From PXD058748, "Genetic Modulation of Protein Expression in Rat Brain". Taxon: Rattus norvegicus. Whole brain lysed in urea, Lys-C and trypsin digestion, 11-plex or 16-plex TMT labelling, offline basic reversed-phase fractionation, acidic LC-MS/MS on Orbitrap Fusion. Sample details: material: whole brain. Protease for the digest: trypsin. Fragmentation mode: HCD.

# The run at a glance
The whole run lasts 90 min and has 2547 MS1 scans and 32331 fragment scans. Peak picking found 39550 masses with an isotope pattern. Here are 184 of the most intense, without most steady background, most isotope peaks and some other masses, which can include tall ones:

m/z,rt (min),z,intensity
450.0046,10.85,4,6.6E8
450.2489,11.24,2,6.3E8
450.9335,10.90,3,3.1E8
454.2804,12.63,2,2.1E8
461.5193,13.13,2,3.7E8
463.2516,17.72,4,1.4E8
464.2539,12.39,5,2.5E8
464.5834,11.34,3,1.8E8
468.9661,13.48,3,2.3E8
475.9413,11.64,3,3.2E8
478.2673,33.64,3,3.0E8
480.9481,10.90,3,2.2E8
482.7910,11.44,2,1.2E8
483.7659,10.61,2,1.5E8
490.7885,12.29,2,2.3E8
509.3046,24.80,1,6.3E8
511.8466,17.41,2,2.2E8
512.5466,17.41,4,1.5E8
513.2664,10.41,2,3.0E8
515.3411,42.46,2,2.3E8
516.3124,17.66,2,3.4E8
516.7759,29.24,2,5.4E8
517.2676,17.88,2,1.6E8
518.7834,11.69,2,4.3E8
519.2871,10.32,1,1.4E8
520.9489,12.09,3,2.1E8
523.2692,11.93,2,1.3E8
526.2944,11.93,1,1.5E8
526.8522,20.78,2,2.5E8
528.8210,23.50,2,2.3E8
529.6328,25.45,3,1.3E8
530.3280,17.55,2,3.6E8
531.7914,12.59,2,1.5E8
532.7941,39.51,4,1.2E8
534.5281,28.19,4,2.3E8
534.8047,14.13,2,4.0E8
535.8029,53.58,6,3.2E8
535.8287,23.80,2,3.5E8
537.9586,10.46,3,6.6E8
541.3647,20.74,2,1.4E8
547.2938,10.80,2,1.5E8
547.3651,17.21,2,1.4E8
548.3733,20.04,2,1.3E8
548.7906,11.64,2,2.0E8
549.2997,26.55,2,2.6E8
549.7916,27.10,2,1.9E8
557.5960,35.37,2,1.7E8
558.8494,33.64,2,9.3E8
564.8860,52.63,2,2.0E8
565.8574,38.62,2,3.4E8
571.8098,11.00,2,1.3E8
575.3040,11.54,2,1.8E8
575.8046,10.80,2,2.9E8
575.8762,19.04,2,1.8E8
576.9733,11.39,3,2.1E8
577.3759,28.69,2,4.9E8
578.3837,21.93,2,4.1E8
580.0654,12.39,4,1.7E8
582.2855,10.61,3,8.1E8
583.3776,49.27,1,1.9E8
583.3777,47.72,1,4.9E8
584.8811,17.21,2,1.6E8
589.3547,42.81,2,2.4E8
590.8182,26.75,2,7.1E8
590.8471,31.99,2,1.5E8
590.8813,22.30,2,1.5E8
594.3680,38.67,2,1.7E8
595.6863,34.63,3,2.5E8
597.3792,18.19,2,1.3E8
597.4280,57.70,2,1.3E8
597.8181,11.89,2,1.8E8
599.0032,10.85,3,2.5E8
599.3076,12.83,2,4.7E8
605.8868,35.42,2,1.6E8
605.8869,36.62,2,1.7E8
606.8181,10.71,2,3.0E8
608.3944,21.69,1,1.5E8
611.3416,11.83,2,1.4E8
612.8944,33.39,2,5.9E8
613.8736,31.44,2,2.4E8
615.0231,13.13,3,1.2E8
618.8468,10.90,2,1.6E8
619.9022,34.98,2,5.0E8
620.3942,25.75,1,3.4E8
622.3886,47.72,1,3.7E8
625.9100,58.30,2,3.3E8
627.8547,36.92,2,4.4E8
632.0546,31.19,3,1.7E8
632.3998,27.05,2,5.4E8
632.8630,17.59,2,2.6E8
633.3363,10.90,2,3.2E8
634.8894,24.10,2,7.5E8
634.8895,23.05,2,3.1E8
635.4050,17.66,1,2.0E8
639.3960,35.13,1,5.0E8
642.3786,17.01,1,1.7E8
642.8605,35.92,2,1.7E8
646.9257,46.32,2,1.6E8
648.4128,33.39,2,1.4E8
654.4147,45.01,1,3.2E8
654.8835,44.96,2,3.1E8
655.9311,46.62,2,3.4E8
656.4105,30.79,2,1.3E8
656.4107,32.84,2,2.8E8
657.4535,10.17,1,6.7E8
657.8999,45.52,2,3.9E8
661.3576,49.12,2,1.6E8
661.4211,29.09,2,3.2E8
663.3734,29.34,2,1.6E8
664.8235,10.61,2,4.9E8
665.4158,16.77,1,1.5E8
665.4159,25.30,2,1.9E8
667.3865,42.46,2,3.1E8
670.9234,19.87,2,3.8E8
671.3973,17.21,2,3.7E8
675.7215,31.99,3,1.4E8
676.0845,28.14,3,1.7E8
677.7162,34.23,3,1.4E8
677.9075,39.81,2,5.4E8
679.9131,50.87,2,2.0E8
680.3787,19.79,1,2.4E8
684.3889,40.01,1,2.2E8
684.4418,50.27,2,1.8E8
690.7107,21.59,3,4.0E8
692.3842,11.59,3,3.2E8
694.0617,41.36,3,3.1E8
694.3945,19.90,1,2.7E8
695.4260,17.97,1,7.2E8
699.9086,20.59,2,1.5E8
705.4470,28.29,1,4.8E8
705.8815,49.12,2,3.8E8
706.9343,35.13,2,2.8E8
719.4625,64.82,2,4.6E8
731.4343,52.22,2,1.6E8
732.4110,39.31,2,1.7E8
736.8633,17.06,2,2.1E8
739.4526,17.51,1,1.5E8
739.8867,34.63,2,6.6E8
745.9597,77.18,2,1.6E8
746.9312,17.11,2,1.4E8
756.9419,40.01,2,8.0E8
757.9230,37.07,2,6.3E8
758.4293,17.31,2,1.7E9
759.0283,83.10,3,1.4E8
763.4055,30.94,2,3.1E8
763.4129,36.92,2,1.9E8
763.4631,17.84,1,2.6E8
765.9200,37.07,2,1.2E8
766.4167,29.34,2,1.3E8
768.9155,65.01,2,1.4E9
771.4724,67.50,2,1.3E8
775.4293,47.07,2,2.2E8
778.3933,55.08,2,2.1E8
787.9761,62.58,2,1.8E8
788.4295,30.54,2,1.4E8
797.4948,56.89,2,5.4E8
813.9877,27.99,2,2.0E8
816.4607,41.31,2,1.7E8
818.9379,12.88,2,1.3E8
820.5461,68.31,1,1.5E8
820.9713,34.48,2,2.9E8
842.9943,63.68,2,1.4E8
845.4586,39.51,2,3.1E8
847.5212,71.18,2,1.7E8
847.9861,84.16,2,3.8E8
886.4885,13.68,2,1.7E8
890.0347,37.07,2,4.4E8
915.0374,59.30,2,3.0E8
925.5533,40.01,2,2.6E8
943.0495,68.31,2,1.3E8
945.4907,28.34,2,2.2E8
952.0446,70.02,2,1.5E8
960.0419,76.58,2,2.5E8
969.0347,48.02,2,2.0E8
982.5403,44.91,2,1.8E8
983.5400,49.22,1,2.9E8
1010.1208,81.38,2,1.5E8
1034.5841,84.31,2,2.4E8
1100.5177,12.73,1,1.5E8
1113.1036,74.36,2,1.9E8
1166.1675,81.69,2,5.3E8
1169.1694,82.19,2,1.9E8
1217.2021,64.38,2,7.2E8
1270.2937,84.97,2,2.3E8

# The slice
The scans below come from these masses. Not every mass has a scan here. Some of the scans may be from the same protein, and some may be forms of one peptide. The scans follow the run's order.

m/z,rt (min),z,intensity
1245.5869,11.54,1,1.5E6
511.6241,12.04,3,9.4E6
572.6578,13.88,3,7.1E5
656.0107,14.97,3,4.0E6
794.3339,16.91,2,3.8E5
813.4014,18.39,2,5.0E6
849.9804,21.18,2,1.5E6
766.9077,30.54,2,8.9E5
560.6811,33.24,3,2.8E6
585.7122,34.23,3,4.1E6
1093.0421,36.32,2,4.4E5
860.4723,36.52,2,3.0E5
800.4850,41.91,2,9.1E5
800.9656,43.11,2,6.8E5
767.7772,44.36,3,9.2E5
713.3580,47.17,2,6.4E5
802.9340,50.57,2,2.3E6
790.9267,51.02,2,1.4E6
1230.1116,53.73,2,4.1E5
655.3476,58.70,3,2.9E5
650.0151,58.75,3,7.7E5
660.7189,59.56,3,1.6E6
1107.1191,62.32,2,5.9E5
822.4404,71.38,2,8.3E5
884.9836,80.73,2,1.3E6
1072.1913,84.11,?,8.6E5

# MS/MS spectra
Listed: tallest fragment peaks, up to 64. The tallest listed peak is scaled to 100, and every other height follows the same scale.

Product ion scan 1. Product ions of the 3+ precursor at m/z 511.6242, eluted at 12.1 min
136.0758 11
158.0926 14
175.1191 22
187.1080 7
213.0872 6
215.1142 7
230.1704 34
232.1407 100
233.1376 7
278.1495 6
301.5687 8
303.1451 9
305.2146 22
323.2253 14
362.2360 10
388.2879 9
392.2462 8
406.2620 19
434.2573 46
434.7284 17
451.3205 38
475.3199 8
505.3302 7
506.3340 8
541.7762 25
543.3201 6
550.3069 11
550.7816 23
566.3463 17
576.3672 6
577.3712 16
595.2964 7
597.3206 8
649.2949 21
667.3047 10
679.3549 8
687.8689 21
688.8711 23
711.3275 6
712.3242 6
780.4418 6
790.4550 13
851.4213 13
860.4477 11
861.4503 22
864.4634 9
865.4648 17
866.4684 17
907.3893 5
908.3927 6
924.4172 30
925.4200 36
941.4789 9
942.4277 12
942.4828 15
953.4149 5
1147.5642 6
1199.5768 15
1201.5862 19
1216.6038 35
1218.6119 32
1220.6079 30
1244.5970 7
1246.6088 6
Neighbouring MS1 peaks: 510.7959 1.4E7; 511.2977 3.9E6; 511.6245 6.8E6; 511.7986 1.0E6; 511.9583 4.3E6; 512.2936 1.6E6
Matched peaks: imm. Y at 136.0758 | cleaved tag at 305.2146 | a1 at 406.2620 | b1 at 434.2573 | b4²⁺ at 434.7284 | y1 at 451.3205 | b6²⁺ at 541.7762 | y6²⁺ at 550.3069 | y2 at 566.3463 | b2 at 597.3206 | y4 at 780.4418 | b4-NH3 at 851.4213
Candidate: (+304.21)-EYRDVDK(+304.21)
Estimated confidence: high
From: Adenylyl cyclase-associated protein 1 (Cap1, Q08163)

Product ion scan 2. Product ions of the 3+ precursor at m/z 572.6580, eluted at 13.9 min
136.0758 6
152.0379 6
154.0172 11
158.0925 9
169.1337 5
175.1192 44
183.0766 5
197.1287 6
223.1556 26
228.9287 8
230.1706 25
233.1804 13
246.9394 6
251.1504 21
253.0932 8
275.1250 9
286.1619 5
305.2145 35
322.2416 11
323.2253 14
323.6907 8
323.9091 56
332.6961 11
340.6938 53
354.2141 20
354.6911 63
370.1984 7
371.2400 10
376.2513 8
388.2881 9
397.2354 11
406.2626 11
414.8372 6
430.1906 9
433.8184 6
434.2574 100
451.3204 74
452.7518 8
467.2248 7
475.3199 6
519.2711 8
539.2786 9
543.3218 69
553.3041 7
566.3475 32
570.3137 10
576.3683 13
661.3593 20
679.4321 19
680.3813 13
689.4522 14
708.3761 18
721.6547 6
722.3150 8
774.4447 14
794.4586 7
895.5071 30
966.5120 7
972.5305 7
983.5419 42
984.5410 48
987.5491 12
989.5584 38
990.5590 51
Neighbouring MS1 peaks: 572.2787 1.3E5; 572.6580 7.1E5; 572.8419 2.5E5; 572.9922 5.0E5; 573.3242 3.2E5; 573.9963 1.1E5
Matched peaks: b2²⁺ at 286.1619 | cleaved tag at 305.2145 | b3²⁺ at 354.6911 | a1 at 406.2626 | b1 at 434.2574 | y1 at 451.3204 | b5-H2O²⁺ at 452.7518 | HITD internal at 467.2248 | b6²⁺ at 519.2711 | a2 at 543.3218 | b2-H2O at 553.3041 | y2 at 566.3475 | y3 at 679.4321 | a3 at 680.3813 | b3 at 708.3761 | y4 at 794.4586 | y5 at 895.5071
Candidate: (+304.21)-EHHITDLDK(+304.21)
Estimated confidence: high
From: Family with sequence similarity 184, member A (Fam184a, A0A8I5ZS46)

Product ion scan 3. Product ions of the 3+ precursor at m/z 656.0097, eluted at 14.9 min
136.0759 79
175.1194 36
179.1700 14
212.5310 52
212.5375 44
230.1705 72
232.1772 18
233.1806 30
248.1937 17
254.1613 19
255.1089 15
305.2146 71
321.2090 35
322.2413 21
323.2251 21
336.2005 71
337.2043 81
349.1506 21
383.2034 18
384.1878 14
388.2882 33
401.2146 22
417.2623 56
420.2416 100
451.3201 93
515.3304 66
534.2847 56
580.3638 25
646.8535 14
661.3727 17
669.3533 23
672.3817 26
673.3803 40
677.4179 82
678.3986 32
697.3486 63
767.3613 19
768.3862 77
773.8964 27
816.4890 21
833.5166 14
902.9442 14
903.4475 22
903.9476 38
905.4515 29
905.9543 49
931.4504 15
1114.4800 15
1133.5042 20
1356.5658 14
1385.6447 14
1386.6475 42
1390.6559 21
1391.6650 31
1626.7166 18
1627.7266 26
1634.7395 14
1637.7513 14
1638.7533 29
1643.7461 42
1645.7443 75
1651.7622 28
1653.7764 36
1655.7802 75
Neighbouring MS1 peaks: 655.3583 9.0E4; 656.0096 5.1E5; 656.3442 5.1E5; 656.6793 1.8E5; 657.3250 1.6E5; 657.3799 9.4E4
Matched peaks: imm. Y at 136.0759 | cleaved tag at 305.2146 | NYA internal at 349.1506 | RPE internal at 383.2034 | y4²⁺ at 417.2623 | b1 at 420.2416 | y1 at 451.3201 | b2 at 534.2847 | y2 at 580.3638 | a3 at 669.3533 | y3 at 677.4179 | b3 at 697.3486 | b4 at 768.3862 | y10²⁺ at 773.8964 | y4-NH3 at 816.4890 | y4 at 833.5166 | b5 at 931.4504 | b7 at 1133.5042
Candidate: (+304.21)-DNYAYSDRPEK(+304.21)
Estimated confidence: high
From: Protein transport protein sec16 (Sec16a, A0A8I5ZTA3)

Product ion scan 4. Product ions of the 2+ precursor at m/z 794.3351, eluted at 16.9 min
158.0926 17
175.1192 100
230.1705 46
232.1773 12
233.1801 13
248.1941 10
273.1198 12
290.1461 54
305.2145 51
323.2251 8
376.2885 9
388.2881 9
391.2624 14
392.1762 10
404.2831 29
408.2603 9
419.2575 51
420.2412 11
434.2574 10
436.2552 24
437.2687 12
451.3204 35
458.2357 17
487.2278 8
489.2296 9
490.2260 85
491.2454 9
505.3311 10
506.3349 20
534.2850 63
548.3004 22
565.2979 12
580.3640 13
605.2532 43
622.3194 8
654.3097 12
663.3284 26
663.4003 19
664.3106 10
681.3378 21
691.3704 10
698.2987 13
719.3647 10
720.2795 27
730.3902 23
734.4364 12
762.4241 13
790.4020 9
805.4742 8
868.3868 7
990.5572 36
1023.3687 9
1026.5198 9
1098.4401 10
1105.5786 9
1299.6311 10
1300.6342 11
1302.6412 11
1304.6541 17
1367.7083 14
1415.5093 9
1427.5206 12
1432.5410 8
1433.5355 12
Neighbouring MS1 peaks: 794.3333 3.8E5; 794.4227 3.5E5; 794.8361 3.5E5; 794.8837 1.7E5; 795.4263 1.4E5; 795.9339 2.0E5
Matched peaks: y1-NH3 at 158.0926 | y1 at 175.1192 | y2-NH3 at 273.1198 | y2 at 290.1461 | cleaved tag at 305.2145 | a1 at 408.2603 | b1 at 436.2552 | y4 at 490.2260 | b2 at 565.2979 | y5 at 605.2532 | b3 at 622.3194 | y6 at 720.2795 | b5 at 868.3868 | y9 at 1023.3687 | b7 at 1098.4401
Candidate: (+304.21)-MEGMDDDAEDR
Estimated confidence: high
From: Tight junction protein 2 (Tjp2, A0ABK0LFN1)

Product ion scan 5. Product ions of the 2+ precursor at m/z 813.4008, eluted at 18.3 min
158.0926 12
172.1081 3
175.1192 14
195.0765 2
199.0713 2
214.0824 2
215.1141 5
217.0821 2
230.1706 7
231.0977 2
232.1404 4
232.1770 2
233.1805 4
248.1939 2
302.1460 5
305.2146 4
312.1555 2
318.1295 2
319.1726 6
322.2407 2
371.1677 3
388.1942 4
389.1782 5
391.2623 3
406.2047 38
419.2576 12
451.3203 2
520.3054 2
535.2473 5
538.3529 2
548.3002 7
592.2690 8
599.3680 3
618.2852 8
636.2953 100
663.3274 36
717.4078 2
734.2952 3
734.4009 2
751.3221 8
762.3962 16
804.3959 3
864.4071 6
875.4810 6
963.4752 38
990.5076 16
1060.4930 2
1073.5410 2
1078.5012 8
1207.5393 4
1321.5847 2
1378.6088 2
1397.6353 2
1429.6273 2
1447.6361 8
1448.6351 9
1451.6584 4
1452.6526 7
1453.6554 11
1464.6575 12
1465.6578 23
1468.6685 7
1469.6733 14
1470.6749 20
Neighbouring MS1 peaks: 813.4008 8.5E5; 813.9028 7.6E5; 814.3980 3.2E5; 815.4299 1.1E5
Matched peaks: y1-NH3 at 158.0926 | y1 at 175.1192 | DT-H2O internal at 199.0713 | y2-NH3 at 215.1141 | DT internal at 217.0821 | TE internal at 231.0977 | y2 at 232.1404 | y3-NH3 at 302.1460 | cleaved tag at 305.2146 | TES internal at 318.1295 | y3 at 319.1726 | y4-H2O at 388.1942 | y4-NH3 at 389.1782 | a1 at 391.2623 | y4 at 406.2047 | b1 at 419.2576 | a2 at 520.3054 | y5 at 535.2473 | b2 at 548.3002 | y6-H2O at 618.2852 | y6 at 636.2953 | b3 at 663.3274 | y7-NH3 at 734.2952 | a4 at 734.4009 | y7 at 751.3221 | b4 at 762.3962 | parent-H2O²⁺ at 804.3959 | y8 at 864.4071 | b5 at 875.4810 | y9 at 963.4752 | b6 at 990.5076 | y10-H2O at 1060.4930 | b7-H2O at 1073.5410 | y10 at 1078.5012 | y11 at 1207.5393
Candidate: (+304.21)-NEDVLDTESSGR
Estimated confidence: high
From: Neogenin (Neo1, P97603)

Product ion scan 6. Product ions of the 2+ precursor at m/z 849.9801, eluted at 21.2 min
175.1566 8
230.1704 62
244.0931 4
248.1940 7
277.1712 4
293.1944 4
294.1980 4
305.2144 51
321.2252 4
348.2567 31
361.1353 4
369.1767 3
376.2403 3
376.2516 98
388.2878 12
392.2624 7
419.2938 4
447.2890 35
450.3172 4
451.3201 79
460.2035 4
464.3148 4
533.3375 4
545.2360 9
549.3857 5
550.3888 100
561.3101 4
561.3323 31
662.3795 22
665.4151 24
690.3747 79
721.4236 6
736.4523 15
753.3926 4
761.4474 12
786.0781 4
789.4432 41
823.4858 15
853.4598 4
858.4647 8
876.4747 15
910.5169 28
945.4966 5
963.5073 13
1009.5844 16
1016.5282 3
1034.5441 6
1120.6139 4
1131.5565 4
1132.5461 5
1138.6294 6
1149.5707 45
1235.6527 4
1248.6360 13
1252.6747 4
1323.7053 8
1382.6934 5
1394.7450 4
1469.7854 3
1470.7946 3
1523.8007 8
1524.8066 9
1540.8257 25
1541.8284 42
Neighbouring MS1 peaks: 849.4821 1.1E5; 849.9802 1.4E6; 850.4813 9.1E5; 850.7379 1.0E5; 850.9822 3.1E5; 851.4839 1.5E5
Matched peaks: NE internal at 244.0931 | cleaved tag at 305.2144 | a1 at 348.2567 | SSAD internal at 361.1353 | b1 at 376.2516 | a2 at 419.2938 | b2 at 447.2890 | y1 at 451.3201 | a3 at 533.3375 | y2 at 550.3888 | y8-NH3²⁺ at 561.3101 | b3 at 561.3323 | a4 at 662.3795 | y3 at 665.4151 | b4 at 690.3747 | y4 at 736.4523 | a5 at 761.4474 | b5 at 789.4432 | y5 at 823.4858 | b6-H2O at 858.4647 | b6 at 876.4747 | y6 at 910.5169 | b7-H2O at 945.4966 | b7 at 963.5073 | y7 at 1009.5844 | b8-H2O at 1016.5282 | b8 at 1034.5441 | y8-H2O at 1120.6139 | b9-H2O at 1131.5565 | b9-NH3 at 1132.5461 | y8 at 1138.6294 | b9 at 1149.5707 | y9-NH3 at 1235.6527 | b10 at 1248.6360 | y9 at 1252.6747 | y10 at 1323.7053
Candidate: (+304.21)-AANEVSSADVK(+304.21)
Estimated confidence: high
From: Limbic system-associated membrane protein (Lsamp, Q62813)

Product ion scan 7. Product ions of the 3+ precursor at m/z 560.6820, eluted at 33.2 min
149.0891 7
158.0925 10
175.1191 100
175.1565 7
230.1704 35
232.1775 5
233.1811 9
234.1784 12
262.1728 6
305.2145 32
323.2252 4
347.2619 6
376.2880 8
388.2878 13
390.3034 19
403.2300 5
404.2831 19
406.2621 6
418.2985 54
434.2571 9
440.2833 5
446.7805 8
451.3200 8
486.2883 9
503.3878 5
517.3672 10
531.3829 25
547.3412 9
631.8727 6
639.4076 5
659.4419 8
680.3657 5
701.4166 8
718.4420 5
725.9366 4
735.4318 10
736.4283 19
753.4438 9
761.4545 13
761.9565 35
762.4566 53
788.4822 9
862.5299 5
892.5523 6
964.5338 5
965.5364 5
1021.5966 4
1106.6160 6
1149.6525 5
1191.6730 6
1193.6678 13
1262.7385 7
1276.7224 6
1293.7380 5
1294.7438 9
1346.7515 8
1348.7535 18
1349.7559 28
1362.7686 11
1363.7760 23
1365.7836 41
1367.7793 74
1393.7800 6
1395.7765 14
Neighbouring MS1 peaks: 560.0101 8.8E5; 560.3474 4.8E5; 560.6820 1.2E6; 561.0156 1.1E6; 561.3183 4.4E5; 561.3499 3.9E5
Matched peaks: y1-NH3 at 158.0925 | y1 at 175.1191 | cleaved tag at 305.2145 | a1 at 390.3034 | y3 at 403.2300 | b1 at 418.2985 | y5²⁺ at 446.7805 | a2 at 503.3878 | b2 at 531.3829 | y8²⁺ at 631.8727 | b6²⁺ at 639.4076 | b3 at 659.4419 | GK(+304.21)LD internal at 718.4420 | b4 at 788.4822 | y5 at 892.5523 | y6 at 1021.5966 | y7 at 1149.6525 | y8 at 1262.7385
Candidate: (+304.21)-LIQEGK(+304.21)LDR
Estimated confidence: high
From: NADH dehydrogenase [ubiquinone] 1 beta subcomplex subunit 4 (Ndufb4l4, F1M7T1)

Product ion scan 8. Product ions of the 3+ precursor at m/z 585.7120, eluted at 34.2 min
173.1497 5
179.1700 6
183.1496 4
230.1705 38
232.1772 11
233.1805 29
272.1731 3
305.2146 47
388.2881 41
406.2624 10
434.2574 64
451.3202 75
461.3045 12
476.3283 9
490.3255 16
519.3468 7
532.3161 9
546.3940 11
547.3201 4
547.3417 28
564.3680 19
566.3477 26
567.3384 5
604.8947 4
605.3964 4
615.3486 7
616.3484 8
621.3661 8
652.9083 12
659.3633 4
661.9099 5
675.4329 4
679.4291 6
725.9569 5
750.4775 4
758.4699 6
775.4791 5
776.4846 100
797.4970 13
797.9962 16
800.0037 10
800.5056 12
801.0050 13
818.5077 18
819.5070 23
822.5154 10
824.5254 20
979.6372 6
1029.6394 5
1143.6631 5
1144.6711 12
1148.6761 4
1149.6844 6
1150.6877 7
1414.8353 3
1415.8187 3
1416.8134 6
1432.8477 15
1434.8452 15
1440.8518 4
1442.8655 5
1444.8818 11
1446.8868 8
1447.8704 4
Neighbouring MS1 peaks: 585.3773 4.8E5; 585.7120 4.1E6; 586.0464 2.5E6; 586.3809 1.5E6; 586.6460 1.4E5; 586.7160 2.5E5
Matched peaks: cleaved tag at 305.2146 | a1 at 406.2624 | b1 at 434.2574 | y1 at 451.3202 | b3²⁺ at 490.3255 | a2 at 519.3468 | b2 at 547.3417 | y2 at 566.3477 | y5²⁺ at 604.8947 | y5²⁺ iso1 at 605.3964 | b6²⁺ at 652.9083 | y3 at 679.4291 | y4-H2O at 758.4699 | y4 at 776.4846 | b3 at 979.6372
Candidate: (+304.21)-ELK(+304.21)PIDK(+304.21)
Estimated confidence: medium
Other candidates: (+304.21)-ELK(+304.21)PLDK(+304.21) (very low)
The I/L forms fit the peaks equally well.
From: Neogenin (Neo1, P97603)

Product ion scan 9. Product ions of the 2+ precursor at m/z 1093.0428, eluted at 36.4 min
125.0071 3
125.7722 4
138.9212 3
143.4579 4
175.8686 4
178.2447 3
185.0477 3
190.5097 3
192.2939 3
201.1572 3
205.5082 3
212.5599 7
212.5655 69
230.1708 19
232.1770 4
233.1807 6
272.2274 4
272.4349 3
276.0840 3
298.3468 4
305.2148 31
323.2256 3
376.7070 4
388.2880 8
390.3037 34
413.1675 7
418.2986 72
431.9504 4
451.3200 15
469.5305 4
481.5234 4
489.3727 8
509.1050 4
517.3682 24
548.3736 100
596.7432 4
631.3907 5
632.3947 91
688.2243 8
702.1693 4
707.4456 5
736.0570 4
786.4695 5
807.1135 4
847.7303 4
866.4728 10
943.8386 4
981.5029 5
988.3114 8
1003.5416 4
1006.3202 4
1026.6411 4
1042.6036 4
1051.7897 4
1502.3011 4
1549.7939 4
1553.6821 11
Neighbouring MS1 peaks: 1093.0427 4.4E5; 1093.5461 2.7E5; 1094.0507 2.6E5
Matched peaks: cleaved tag at 305.2148 | a1 at 390.3037 | PGEE internal at 413.1675 | b1 at 418.2986 | y1 at 451.3200 | a2 at 489.3727 | b2 at 517.3682 | y2 at 548.3736 | b3 at 632.3947 | PGEEC(+57.02)D internal at 688.2243 | b5 at 786.4695 | y5 at 866.4728 | y6 at 981.5029 | y11 at 1553.6821
Candidate: (+304.21)-LVDPGEEC(+57.02)DC(+57.02)GTPK(+304.21)
Estimated confidence: high
From: ADAM metallopeptidase domain 9 (Adam9, A0ABK0LPS1)

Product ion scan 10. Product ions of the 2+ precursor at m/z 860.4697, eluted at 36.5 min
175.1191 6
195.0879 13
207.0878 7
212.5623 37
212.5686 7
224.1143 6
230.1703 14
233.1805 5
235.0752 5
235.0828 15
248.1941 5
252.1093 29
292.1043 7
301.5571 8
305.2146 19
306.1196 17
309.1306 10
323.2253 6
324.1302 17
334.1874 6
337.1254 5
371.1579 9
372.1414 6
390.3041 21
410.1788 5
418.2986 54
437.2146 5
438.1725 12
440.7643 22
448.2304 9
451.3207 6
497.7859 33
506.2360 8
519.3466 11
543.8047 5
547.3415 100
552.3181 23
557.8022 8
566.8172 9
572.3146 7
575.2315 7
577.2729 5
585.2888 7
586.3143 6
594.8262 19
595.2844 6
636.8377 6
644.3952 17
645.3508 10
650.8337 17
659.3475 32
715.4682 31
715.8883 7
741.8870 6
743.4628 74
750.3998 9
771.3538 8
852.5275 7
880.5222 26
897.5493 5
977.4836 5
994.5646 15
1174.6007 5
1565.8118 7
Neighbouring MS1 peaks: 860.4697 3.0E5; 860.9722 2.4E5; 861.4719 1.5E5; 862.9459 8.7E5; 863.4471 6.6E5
Matched peaks: HG internal at 195.0879 | HN-CO internal at 224.1143 | HN internal at 252.1093 | cleaved tag at 305.2146 | HGE-H2O internal at 306.1196 | NHG internal at 309.1306 | HGE internal at 324.1302 | PVH internal at 334.1874 | a1 at 390.3041 | b1 at 418.2986 | HGEL internal at 437.2146 | NHGE internal at 438.1725 | PVHN internal at 448.2304 | b6²⁺ at 497.7859 | a2 at 519.3466 | b2 at 547.3415 | b7-NH3²⁺ at 557.8022 | PVHNH internal at 585.2888 | b8-NH3²⁺ at 586.3143 | b8²⁺ at 594.8262 | b3 at 644.3952 | b9-NH3²⁺ at 650.8337 | b9²⁺ at 659.3475 | a4 at 715.4682 | b10²⁺ at 715.8883 | b4 at 743.4628 | b11-H2O²⁺ at 750.3998 | a5 at 852.5275 | b5 at 880.5222 | y9 at 977.4836 | b6 at 994.5646
Candidate: (+304.21)-LEPVHNHGELSAI
Estimated confidence: high
From: ATP-dependent 6-phosphofructokinase, platelet type (Pfkp, P47860)

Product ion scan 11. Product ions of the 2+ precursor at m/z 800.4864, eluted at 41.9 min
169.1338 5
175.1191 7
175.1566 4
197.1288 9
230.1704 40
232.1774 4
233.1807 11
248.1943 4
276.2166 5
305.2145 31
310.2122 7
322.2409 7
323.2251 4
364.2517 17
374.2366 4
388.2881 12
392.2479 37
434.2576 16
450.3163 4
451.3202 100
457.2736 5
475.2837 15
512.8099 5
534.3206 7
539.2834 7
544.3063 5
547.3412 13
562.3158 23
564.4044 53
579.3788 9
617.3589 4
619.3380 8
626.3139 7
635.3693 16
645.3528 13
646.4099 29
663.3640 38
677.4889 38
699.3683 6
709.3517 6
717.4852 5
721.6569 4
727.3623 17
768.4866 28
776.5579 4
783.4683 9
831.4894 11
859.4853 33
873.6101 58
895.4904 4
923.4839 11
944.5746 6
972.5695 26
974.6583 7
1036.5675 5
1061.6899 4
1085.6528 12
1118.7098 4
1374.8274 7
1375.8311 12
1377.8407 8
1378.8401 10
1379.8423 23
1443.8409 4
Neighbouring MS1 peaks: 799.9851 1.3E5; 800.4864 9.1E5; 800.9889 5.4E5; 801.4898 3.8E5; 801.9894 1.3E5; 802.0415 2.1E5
Matched peaks: cleaved tag at 305.2145 | PVI internal at 310.2122 | a1 at 364.2517 | b1 at 392.2479 | y1 at 451.3202 | b2-CH4SO at 475.2837 | b2 at 539.2834 | b3-CH4SO at 562.3158 | y2 at 564.4044 | b3 at 626.3139 | b4-CH4SO at 663.3640 | y3 at 677.4889 | a4 at 699.3683 | b4-H2O at 709.3517 | b4 at 727.3623 | parent-CH4SO²⁺ at 768.4866 | y4 at 776.5579 | b6-CH4SO at 859.4853 | y5 at 873.6101 | a6 at 895.4904 | b6 at 923.4839 | b7-CH4SO at 972.5695 | y6 at 974.6583 | b7 at 1036.5675 | y7 at 1061.6899 | b8-CH4SO at 1085.6528
Candidate: (+304.21)-SM(+15.99)STPVILK(+304.21)
Estimated confidence: high
From: Acyl-CoA thioesterase 9 (Acot9, F7ETS0)

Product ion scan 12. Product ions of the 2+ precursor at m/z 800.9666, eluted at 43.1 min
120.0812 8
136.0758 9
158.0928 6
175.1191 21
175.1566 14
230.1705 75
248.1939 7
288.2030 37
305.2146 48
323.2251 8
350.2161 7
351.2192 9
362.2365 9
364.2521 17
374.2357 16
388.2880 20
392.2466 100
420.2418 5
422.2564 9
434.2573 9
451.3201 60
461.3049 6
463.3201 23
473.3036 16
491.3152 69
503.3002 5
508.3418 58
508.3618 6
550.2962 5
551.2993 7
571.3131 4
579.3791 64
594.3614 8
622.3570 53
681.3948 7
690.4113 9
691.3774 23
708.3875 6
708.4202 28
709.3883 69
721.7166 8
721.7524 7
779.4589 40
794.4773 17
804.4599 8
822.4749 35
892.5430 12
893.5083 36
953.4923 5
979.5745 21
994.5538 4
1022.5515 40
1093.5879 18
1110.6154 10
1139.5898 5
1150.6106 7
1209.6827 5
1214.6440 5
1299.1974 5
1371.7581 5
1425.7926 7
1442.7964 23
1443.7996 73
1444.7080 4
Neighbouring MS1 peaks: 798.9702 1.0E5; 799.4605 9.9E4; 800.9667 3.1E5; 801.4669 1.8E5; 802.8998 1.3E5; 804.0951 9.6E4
Matched peaks: cleaved tag at 305.2146 | a1 at 364.2521 | b1 at 392.2466 | y1 at 451.3201 | a2 at 463.3201 | b2-H2O at 473.3036 | b2 at 491.3152 | y2 at 508.3418 | y3 at 579.3791 | a3 at 594.3614 | b3 at 622.3570 | a4 at 681.3948 | y4-H2O at 690.4113 | b4-H2O at 691.3774 | y4 at 708.4202 | b4 at 709.3883 | y5 at 779.4589 | a5 at 794.4773 | b5-H2O at 804.4599 | b5 at 822.4749 | y6 at 892.5430 | b6 at 893.5083 | y7 at 979.5745 | a7 at 994.5538 | b7 at 1022.5515 | b8 at 1093.5879 | y8 at 1110.6154 | b9 at 1150.6106 | y9 at 1209.6827
Candidate: (+304.21)-SVMSLAEAGK(+304.21)
Estimated confidence: high
From: Calretinin (Calb2, P47728)

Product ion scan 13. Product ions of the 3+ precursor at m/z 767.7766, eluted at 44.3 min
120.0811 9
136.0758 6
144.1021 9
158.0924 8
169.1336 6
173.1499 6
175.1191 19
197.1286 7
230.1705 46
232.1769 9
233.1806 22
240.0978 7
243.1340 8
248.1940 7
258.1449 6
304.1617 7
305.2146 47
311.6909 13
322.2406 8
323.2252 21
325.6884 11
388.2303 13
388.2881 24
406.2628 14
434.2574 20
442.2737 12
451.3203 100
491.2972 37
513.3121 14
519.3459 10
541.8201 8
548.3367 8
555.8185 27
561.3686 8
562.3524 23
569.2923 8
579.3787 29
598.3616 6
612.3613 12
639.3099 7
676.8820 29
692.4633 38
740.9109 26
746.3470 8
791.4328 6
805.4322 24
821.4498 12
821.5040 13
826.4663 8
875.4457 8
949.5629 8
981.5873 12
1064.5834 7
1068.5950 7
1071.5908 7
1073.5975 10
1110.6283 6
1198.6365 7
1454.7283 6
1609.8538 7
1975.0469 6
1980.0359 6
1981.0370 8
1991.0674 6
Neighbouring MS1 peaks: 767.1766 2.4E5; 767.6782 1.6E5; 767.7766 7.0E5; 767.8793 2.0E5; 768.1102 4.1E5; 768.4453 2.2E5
Matched peaks: EL internal at 243.1340 | cleaved tag at 305.2146 | a1 at 406.2628 | b1 at 434.2574 | y1 at 451.3203 | b3²⁺ at 491.2972 | K(+304.21)D internal at 548.3367 | b4²⁺ at 555.8185 | y2-H2O at 561.3686 | y2-NH3 at 562.3524 | y2 at 579.3787 | b5²⁺ at 612.3613 | b6²⁺ at 676.8820 | y3 at 692.4633 | b7²⁺ at 740.9109 | b8²⁺ at 805.4322 | y4 at 821.5040 | y5 at 949.5629 | b3 at 981.5873 | b4 at 1110.6283 | b8 at 1609.8538
Candidate: (+304.21)-EK(+304.21)DELEQELQK(+304.21)
Estimated confidence: high
From: Microtubule crosslinking factor 1 (Mtcl1, A0A8I6AVZ7)

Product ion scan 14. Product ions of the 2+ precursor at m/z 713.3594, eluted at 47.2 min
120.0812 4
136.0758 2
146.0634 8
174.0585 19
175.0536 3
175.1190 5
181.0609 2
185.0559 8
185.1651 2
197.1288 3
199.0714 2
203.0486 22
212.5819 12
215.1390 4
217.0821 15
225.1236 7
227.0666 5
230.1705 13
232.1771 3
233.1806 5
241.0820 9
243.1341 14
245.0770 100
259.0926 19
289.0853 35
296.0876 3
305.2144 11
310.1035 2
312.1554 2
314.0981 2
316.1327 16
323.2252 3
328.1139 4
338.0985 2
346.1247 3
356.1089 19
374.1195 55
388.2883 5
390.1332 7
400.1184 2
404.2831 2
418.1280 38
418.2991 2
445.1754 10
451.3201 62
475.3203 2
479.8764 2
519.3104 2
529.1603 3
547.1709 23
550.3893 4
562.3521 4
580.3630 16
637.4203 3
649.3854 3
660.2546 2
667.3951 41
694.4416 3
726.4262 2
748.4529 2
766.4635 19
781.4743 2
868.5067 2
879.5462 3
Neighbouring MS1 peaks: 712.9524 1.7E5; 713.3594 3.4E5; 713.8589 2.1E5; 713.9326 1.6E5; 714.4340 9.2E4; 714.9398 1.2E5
Matched peaks: a1 at 146.0634 | b1 at 174.0585 | SE-H2O internal at 199.0714 | EI-CO internal at 215.1390 | SE internal at 217.0821 | EI-H2O internal at 225.1236 | DE-H2O internal at 227.0666 | EE-H2O internal at 241.0820 | EI internal at 243.1341 | DE internal at 245.0770 | EE internal at 259.0926 | b2 at 289.0853 | cleaved tag at 305.2144 | DEE-H2O internal at 356.1089 | DEE internal at 374.1195 | a3 at 390.1332 | b3-H2O at 400.1184 | b3 at 418.1280 | y1 at 451.3201 | b4-H2O at 529.1603 | b4 at 547.1709 | y2-H2O at 562.3521 | y2 at 580.3630 | y3-H2O at 649.3854 | b5 at 660.2546 | y3 at 667.3951 | y4-H2O at 748.4529 | y4 at 766.4635 | y5 at 879.5462
Candidate: (+42.01)-MDEEIVSEK(+304.21)
Estimated confidence: high
From: Sodium/hydrogen exchanger 6 (Slc9a6, D3ZJ86)

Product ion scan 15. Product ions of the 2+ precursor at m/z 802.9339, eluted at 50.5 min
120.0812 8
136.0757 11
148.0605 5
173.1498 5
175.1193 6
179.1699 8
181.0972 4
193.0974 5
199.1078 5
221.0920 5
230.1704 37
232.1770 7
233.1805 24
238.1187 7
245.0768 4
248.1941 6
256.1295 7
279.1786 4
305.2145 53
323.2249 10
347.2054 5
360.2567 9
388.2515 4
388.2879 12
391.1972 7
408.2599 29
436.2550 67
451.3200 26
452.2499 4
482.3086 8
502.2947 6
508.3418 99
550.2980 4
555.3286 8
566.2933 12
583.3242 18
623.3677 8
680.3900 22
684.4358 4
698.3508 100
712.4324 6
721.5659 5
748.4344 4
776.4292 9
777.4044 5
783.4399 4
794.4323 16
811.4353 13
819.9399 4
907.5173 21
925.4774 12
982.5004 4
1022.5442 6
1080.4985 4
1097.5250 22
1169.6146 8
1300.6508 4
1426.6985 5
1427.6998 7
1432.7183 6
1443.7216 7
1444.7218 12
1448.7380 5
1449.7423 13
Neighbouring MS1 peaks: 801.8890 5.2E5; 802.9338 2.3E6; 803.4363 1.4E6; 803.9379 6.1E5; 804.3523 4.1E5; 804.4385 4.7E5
Matched peaks: imm. F at 120.0812 | cleaved tag at 305.2145 | a1 at 408.2599 | b1 at 436.2550 | y1 at 451.3200 | y2 at 508.3418 | a2 at 555.3286 | b2 at 583.3242 | y3 at 623.3677 | y4 at 680.3900 | b3 at 698.3508 | y5-H2O at 776.4292 | y5-NH3 at 777.4044 | a4 at 783.4399 | y5 at 794.4323 | b4 at 811.4353 | y6 at 907.5173 | b5 at 925.4774 | b6 at 982.5004 | y7 at 1022.5442 | b7-NH3 at 1080.4985 | b7 at 1097.5250 | y8 at 1169.6146
Candidate: (+304.21)-MFDLNGDGK(+304.21)
Estimated confidence: high
From: Calretinin (Calb2, P47728)

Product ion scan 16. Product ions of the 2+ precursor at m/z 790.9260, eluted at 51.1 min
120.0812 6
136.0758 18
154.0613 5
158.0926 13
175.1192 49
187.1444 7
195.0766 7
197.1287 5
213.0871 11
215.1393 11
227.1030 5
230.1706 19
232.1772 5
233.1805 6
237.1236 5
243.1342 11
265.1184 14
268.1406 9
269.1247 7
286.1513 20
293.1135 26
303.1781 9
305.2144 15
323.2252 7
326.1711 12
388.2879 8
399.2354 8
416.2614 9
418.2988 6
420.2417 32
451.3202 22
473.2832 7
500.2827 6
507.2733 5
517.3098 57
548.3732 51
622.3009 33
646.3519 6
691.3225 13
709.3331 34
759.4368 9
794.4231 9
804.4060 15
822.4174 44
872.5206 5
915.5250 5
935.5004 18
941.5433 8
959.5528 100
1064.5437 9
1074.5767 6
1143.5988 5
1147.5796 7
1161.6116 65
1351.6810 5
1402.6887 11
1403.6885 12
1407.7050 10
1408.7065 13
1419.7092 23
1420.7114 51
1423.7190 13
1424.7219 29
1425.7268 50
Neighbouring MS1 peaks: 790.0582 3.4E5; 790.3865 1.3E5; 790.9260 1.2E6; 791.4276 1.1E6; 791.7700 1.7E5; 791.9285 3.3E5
Matched peaks: y1-NH3 at 158.0926 | y1 at 175.1192 | TL-CO internal at 187.1444 | TL-H2O internal at 197.1287 | TL internal at 215.1393 | LE internal at 243.1342 | y2-NH3 at 286.1513 | y2 at 303.1781 | cleaved tag at 305.2144 | y3-NH3 at 399.2354 | y3 at 416.2614 | b1 at 420.2417 | y4-NH3 at 500.2827 | b2 at 507.2733 | y4 at 517.3098 | b3 at 622.3009 | y5 at 646.3519 | b4-H2O at 691.3225 | b4 at 709.3331 | y6 at 759.4368 | a5 at 794.4231 | b5-H2O at 804.4060 | b5 at 822.4174 | y7 at 872.5206 | b6 at 935.5004 | y8-H2O at 941.5433 | y8 at 959.5528 | b7 at 1064.5437 | y9 at 1074.5767 | y10-H2O at 1143.5988 | b8-H2O at 1147.5796 | y10 at 1161.6116
Candidate: (+304.21)-DSDSILETLQR
Estimated confidence: high
From: NADH dehydrogenase [ubiquinone] flavoprotein 2, mitochondrial (Ndufv2, P19234)

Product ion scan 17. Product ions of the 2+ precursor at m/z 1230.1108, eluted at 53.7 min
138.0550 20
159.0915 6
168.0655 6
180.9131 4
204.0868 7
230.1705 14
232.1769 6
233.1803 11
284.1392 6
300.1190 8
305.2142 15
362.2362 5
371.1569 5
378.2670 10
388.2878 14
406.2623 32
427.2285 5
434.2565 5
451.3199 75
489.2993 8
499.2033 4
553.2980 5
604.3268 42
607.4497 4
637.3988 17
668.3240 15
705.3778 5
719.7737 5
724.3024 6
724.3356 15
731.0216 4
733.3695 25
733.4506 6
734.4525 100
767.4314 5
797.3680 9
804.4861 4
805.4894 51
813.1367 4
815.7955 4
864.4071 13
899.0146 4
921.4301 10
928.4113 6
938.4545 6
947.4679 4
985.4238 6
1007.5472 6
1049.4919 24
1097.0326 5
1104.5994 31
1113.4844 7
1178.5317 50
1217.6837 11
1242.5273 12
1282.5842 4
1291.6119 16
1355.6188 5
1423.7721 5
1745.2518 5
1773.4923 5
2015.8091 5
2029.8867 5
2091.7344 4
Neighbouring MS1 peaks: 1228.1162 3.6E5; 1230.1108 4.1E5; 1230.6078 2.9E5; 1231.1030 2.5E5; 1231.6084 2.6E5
Matched peaks: imm. W at 159.0915 | PW internal at 284.1392 | PSD internal at 300.1190 | cleaved tag at 305.2142 | PSDA internal at 371.1569 | a1 at 378.2670 | b1 at 406.2623 | y1 at 451.3199 | b2-CH4SO at 489.2993 | b2 at 553.2980 | b3-CH4SO at 604.3268 | y2 at 637.3988 | b3 at 668.3240 | b4-CH4SO at 733.3695 | y3 at 734.4525 | b4 at 797.3680 | y4 at 805.4894 | b5-CH4SO at 864.4071 | b6-CH4SO at 921.4301 | b5 at 928.4113 | b6 at 985.4238 | y6 at 1007.5472 | b7-CH4SO at 1049.4919 | y7 at 1104.5994 | b7 at 1113.4844 | b8-CH4SO at 1178.5317 | y8 at 1217.6837 | b8 at 1242.5273 | b9-CH4SO at 1291.6119 | b9 at 1355.6188
Candidate: (+304.21)-TM(+15.99)DEMGQEIPSDAPWK(+304.21)
Estimated confidence: high
From: Amine oxidase [flavin-containing] B (Maob, P19643)

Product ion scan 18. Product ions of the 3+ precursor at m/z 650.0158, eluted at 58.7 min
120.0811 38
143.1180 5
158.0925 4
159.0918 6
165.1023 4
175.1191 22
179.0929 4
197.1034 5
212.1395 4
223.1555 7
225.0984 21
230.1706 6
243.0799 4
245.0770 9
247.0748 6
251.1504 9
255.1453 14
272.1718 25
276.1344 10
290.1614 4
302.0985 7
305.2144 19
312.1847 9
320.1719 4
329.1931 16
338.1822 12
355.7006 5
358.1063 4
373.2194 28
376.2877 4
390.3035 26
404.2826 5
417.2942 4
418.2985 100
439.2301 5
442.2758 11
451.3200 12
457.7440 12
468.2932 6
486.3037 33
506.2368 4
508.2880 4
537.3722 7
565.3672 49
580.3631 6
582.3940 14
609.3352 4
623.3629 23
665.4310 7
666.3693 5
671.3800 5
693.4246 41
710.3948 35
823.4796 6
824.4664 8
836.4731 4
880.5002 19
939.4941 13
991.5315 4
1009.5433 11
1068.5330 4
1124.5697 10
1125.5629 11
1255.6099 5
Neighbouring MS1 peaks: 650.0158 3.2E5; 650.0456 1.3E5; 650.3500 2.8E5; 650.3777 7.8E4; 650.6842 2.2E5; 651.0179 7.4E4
Matched peaks: imm. F at 120.0811 | y1-NH3 at 158.0925 | y1 at 175.1191 | SH-CO internal at 197.1034 | HI-CO internal at 223.1555 | SH internal at 225.0984 | DE internal at 245.0770 | MD internal at 247.0748 | HI internal at 251.1504 | y2-NH3 at 255.1453 | y2 at 272.1718 | FQ internal at 276.1344 | DEG internal at 302.0985 | cleaved tag at 305.2144 | y5²⁺ at 312.1847 | LSH-H2O internal at 320.1719 | LSH internal at 338.1822 | y6²⁺ at 355.7006 | y3 at 373.2194 | a1 at 390.3035 | b1 at 418.2985 | SHIT internal at 439.2301 | y4-H2O at 468.2932 | y4 at 486.3037 | a2 at 537.3722 | b2 at 565.3672 | y5 at 623.3629 | a3 at 665.4310 | b3 at 693.4246 | y6 at 710.3948 | y7 at 823.4796 | b4 at 824.4664 | y8 at 880.5002 | b5 at 939.4941 | y9-H2O at 991.5315 | y9 at 1009.5433 | b6 at 1068.5330 | y10 at 1124.5697 | b7 at 1125.5629 | y11 at 1255.6099
Candidate: (+304.21)-IFQMDEGLSHITPR
Estimated confidence: high
From: Ubiquitin carboxyl-terminal hydrolase 4 (Usp4, B2GUZ1)

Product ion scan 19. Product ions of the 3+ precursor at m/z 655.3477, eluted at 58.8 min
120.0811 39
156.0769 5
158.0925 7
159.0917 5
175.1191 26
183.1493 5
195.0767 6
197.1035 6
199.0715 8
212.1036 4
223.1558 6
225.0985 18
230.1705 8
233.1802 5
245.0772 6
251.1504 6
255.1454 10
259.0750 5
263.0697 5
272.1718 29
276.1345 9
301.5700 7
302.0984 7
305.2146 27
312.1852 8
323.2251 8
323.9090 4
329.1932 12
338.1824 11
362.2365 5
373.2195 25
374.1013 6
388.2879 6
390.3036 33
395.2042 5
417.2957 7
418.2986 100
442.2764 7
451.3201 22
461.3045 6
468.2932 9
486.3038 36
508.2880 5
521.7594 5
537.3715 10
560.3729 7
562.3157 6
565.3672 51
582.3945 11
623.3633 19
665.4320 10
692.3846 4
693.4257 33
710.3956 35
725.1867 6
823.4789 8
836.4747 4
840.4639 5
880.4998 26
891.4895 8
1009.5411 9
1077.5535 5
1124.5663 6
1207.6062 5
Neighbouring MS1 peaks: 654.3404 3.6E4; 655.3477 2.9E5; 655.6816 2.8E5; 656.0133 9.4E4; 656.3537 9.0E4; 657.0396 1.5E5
Against scan 18, the neutral mass is about 16.00 Da heavier. Recurring here: scan 18's y4, y5, y5²⁺, y6, y7, y8, y9 and y10. Shifted by that mass: that scan's b4 to 840.4639.
Matched peaks: imm. F at 120.0811 | y1-NH3 at 158.0925 | y1 at 175.1191 | SH-CO internal at 197.1035 | HI-CO internal at 223.1558 | SH internal at 225.0985 | DE internal at 245.0772 | HI internal at 251.1504 | y2-NH3 at 255.1454 | M(+15.99)D internal at 263.0697 | y2 at 272.1718 | FQ internal at 276.1345 | DEG internal at 302.0984 | cleaved tag at 305.2146 | y5²⁺ at 312.1852 | LSH internal at 338.1824 | y3 at 373.2195 | a1 at 390.3036 | GLSH internal at 395.2042 | b1 at 418.2986 | y4-H2O at 468.2932 | y4 at 486.3038 | a2 at 537.3715 | b2 at 565.3672 | y5 at 623.3633 | a3 at 665.4320 | y6-H2O at 692.3846 | b3 at 693.4257 | y6 at 710.3956 | y7 at 823.4789 | b4 at 840.4639 | y8 at 880.4998 | b5-CH4SO at 891.4895 | y9 at 1009.5411 | b7-CH4SO at 1077.5535 | y10 at 1124.5663 | y11-CH4SO at 1207.6062
Candidate: (+304.21)-IFQM(+15.99)DEGLSHITPR
Estimated confidence: high
From: Ubiquitin carboxyl-terminal hydrolase 4 (Usp4, B2GUZ1)

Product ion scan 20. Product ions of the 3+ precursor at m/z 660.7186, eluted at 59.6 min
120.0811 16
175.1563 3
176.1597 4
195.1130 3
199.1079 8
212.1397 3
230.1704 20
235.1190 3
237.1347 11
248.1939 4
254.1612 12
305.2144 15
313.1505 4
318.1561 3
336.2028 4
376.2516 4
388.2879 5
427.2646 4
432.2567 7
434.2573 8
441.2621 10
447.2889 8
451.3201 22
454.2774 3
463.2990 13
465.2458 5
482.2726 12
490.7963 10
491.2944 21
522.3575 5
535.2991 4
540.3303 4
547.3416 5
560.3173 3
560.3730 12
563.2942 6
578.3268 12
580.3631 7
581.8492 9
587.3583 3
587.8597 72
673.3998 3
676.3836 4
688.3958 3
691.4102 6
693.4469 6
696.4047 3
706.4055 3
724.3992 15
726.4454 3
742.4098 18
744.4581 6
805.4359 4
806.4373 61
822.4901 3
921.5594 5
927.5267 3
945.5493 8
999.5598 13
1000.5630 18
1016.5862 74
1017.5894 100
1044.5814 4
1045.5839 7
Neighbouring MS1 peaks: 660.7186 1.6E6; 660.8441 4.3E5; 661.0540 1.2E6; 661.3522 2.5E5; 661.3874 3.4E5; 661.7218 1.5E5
Matched peaks: cleaved tag at 305.2144 | y1 at 451.3201 | a1 at 463.2990 | LDPR internal at 482.2726 | b1 at 491.2944 | b2-H2O at 560.3173 | b2 at 578.3268 | y2 at 580.3631 | y7²⁺ at 587.8597 | b3-H2O at 673.3998 | b3 at 691.4102 | y3 at 693.4469 | PRVELE internal at 724.3992 | b4 at 806.4373 | y4 at 822.4901 | y5 at 921.5594
Candidate: (+304.21)-WSLDPRVELEK(+304.21)
Estimated confidence: high
From: Limbic system-associated membrane protein (Lsamp, Q62813)

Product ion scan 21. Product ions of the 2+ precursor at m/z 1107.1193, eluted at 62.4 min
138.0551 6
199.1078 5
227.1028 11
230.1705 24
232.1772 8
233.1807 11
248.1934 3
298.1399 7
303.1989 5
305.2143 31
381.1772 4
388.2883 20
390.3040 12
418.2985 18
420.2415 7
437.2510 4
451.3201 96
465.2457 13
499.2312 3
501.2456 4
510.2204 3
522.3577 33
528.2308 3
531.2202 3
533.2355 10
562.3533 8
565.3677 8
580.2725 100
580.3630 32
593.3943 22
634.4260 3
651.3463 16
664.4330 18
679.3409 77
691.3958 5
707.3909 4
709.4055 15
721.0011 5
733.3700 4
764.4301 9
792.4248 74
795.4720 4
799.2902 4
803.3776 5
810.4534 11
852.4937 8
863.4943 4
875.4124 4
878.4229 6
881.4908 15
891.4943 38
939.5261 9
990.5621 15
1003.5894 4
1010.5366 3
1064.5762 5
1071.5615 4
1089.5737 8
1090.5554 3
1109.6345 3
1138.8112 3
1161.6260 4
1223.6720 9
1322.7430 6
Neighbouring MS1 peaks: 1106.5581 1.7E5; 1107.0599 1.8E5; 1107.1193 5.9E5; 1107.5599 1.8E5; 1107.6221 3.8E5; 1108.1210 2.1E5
Matched peaks: cleaved tag at 305.2143 | a1 at 437.2510 | y1 at 451.3201 | b1 at 465.2457 | y2 at 522.3577 | b2 at 580.2725 | y3 at 593.3943 | a3 at 651.3463 | y4 at 664.4330 | b3 at 679.3409 | a4 at 764.4301 | b4 at 792.4248 | y5 at 795.4720 | y6 at 852.4937 | a5 at 863.4943 | b5 at 891.4943 | y7 at 939.5261 | b6 at 990.5621 | y9 at 1109.6345 | b9 at 1161.6260 | y11 at 1223.6720 | y12 at 1322.7430
Candidate: (+304.21)-C(+57.02)DVIVVGGGISGMAAAK(+304.21)
Estimated confidence: high
From: Amine oxidase [flavin-containing] B (Maob, P19643)

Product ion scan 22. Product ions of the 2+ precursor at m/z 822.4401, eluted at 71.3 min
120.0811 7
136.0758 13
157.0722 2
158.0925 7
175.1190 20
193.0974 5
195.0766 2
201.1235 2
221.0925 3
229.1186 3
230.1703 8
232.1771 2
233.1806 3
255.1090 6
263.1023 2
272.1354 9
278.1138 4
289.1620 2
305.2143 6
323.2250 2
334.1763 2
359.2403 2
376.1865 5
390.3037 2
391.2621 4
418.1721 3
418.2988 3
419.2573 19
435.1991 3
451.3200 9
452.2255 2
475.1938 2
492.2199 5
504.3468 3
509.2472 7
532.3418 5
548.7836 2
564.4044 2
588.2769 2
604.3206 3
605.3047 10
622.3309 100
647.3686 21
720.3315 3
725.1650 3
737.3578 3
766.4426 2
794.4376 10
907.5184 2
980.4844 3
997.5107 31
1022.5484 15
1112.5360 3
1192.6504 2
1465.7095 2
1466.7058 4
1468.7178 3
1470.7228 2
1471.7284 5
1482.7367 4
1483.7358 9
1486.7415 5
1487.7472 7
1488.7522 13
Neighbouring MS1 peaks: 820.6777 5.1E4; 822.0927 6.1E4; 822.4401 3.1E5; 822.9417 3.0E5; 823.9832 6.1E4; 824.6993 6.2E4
Matched peaks: imm. F at 120.0811 | imm. Y at 136.0758 | y1-NH3 at 158.0925 | y1 at 175.1190 | GY-CO internal at 193.0974 | LD-CO internal at 201.1235 | GY internal at 221.0925 | LD internal at 229.1186 | DF internal at 263.1023 | y2-NH3 at 272.1354 | YN internal at 278.1138 | y2 at 289.1620 | cleaved tag at 305.2143 | LGY internal at 334.1763 | LDF internal at 376.1865 | a1 at 391.2621 | b1 at 419.2573 | y3-NH3 at 435.1991 | y3 at 452.2255 | y4-NH3 at 492.2199 | a2 at 504.3468 | y4 at 509.2472 | b2 at 532.3418 | y5-NH3 at 605.3047 | y5 at 622.3309 | b3 at 647.3686 | y6-NH3 at 720.3315 | y6 at 737.3578 | a4 at 766.4426 | b4 at 794.4376 | b5 at 907.5184 | y8-NH3 at 980.4844 | y8 at 997.5107 | b6 at 1022.5484 | y9 at 1112.5360 | b8 at 1192.6504
Candidate: (+304.21)-NLDFLDLGYNR
Estimated confidence: high
From: Leucine-rich repeat transmembrane neuronal protein 4 (Lrrtm4, B4F7C5)

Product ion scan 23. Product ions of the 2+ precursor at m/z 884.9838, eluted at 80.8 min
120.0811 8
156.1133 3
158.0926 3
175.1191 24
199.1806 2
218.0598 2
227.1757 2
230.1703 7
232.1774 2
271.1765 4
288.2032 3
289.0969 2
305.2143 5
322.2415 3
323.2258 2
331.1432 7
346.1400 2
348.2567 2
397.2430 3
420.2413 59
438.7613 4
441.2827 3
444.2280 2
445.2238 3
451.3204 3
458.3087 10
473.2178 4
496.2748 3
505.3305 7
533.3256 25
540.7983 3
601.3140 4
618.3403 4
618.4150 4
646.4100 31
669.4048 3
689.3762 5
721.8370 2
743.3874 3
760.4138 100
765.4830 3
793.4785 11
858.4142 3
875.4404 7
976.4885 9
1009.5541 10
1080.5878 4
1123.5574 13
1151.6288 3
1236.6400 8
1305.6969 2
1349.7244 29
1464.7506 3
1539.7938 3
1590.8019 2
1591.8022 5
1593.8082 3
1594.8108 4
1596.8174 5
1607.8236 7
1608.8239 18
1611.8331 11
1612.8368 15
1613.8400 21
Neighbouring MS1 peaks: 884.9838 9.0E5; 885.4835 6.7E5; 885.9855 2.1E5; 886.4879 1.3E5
Matched peaks: imm. F at 120.0811 | y1-NH3 at 158.0926 | y1 at 175.1191 | LL-CO internal at 199.1806 | C(+57.02)G internal at 218.0598 | LL internal at 227.1757 | y2-NH3 at 271.1765 | y2 at 288.2032 | AC(+57.02)G internal at 289.0969 | cleaved tag at 305.2143 | C(+57.02)GL internal at 331.1432 | b1 at 420.2413 | y4-NH3 at 441.2827 | C(+57.02)GLL internal at 444.2280 | y4 at 458.3087 | a2 at 505.3305 | b2 at 533.3256 | y5-NH3 at 601.3140 | y5 at 618.3403 | a3 at 618.4150 | b3 at 646.4100 | y6 at 689.3762 | y7-NH3 at 743.3874 | y7 at 760.4138 | a4 at 765.4830 | b4 at 793.4785 | y8-NH3 at 858.4142 | y8 at 875.4404 | y9 at 976.4885 | b6 at 1009.5541 | b7 at 1080.5878 | y10 at 1123.5574 | b8 at 1151.6288 | y11 at 1236.6400 | y12 at 1349.7244
Candidate: (+304.21)-DLLFTDAAC(+57.02)GLLR
Estimated confidence: high
From: Inhibitor of carbonic anhydrase (Inhca, A0ABK0LXQ3)

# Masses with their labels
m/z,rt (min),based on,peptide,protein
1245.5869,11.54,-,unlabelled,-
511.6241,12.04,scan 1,(+304.21)-EYRDVDK(+304.21),Cap1
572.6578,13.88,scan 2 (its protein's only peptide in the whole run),(+304.21)-EHHITDLDK(+304.21),Fam184a (rests on one peptide)
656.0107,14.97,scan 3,(+304.21)-DNYAYSDRPEK(+304.21),Sec16a
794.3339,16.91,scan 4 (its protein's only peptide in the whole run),(+304.21)-MEGMDDDAEDR,Tjp2 (rests on one peptide)
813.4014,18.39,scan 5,(+304.21)-NEDVLDTESSGR,Neo1
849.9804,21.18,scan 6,(+304.21)-AANEVSSADVK(+304.21),Lsamp
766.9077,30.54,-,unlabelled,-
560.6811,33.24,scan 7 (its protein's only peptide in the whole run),(+304.21)-LIQEGK(+304.21)LDR,Ndufb4l4 (rests on one peptide)
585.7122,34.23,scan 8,(+304.21)-ELK(+304.21)PIDK(+304.21) (I or L uncertain),Neo1
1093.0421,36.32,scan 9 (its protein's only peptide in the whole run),(+304.21)-LVDPGEEC(+57.02)DC(+57.02)GTPK(+304.21),Adam9 (rests on one peptide)
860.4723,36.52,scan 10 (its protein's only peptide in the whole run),(+304.21)-LEPVHNHGELSAI,Pfkp (rests on one peptide)
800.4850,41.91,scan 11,(+304.21)-SM(+15.99)STPVILK(+304.21),Acot9
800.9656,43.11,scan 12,(+304.21)-SVMSLAEAGK(+304.21),Calb2
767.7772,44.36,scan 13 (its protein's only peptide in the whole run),(+304.21)-EK(+304.21)DELEQELQK(+304.21),Mtcl1 (rests on one peptide)
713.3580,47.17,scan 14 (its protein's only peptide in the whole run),(+42.01)-MDEEIVSEK(+304.21),Slc9a6 (rests on one peptide)
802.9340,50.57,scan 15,(+304.21)-MFDLNGDGK(+304.21),Calb2
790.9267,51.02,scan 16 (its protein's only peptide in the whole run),(+304.21)-DSDSILETLQR,Ndufv2 (rests on one peptide)
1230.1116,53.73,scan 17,(+304.21)-TM(+15.99)DEMGQEIPSDAPWK(+304.21),Maob
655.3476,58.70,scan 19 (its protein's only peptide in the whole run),(+304.21)-IFQM(+15.99)DEGLSHITPR,Usp4 (rests on one peptide)
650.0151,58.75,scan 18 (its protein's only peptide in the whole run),(+304.21)-IFQMDEGLSHITPR,Usp4 (rests on one peptide)
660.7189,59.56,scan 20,(+304.21)-WSLDPRVELEK(+304.21),Lsamp
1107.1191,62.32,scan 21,(+304.21)-C(+57.02)DVIVVGGGISGMAAAK(+304.21),Maob
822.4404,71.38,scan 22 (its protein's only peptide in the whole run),(+304.21)-NLDFLDLGYNR,Lrrtm4 (rests on one peptide)
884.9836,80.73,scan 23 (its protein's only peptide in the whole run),(+304.21)-DLLFTDAAC(+57.02)GLLR,Inhca (rests on one peptide)
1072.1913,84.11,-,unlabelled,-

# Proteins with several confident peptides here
- Scans 5 and 8: 2 peptides of Neogenin (Neo1, P97603). These scans cover residues 254-265 and 1140-1146 of its 1377 residues.
- Scans 6 and 20: 2 peptides of Limbic system-associated membrane protein (Lsamp, Q62813). These scans cover residues 78-88 and 199-209 of its 338 residues.
- Scans 12 and 15: 2 peptides of Calretinin (Calb2, P47728). These scans cover residues 162-170 and 246-255 of its 271 residues.
- Scans 17 and 21: 2 peptides of Amine oxidase [flavin-containing] B (Maob, P19643). These scans cover residues 5-21 and 121-136 of its 520 residues.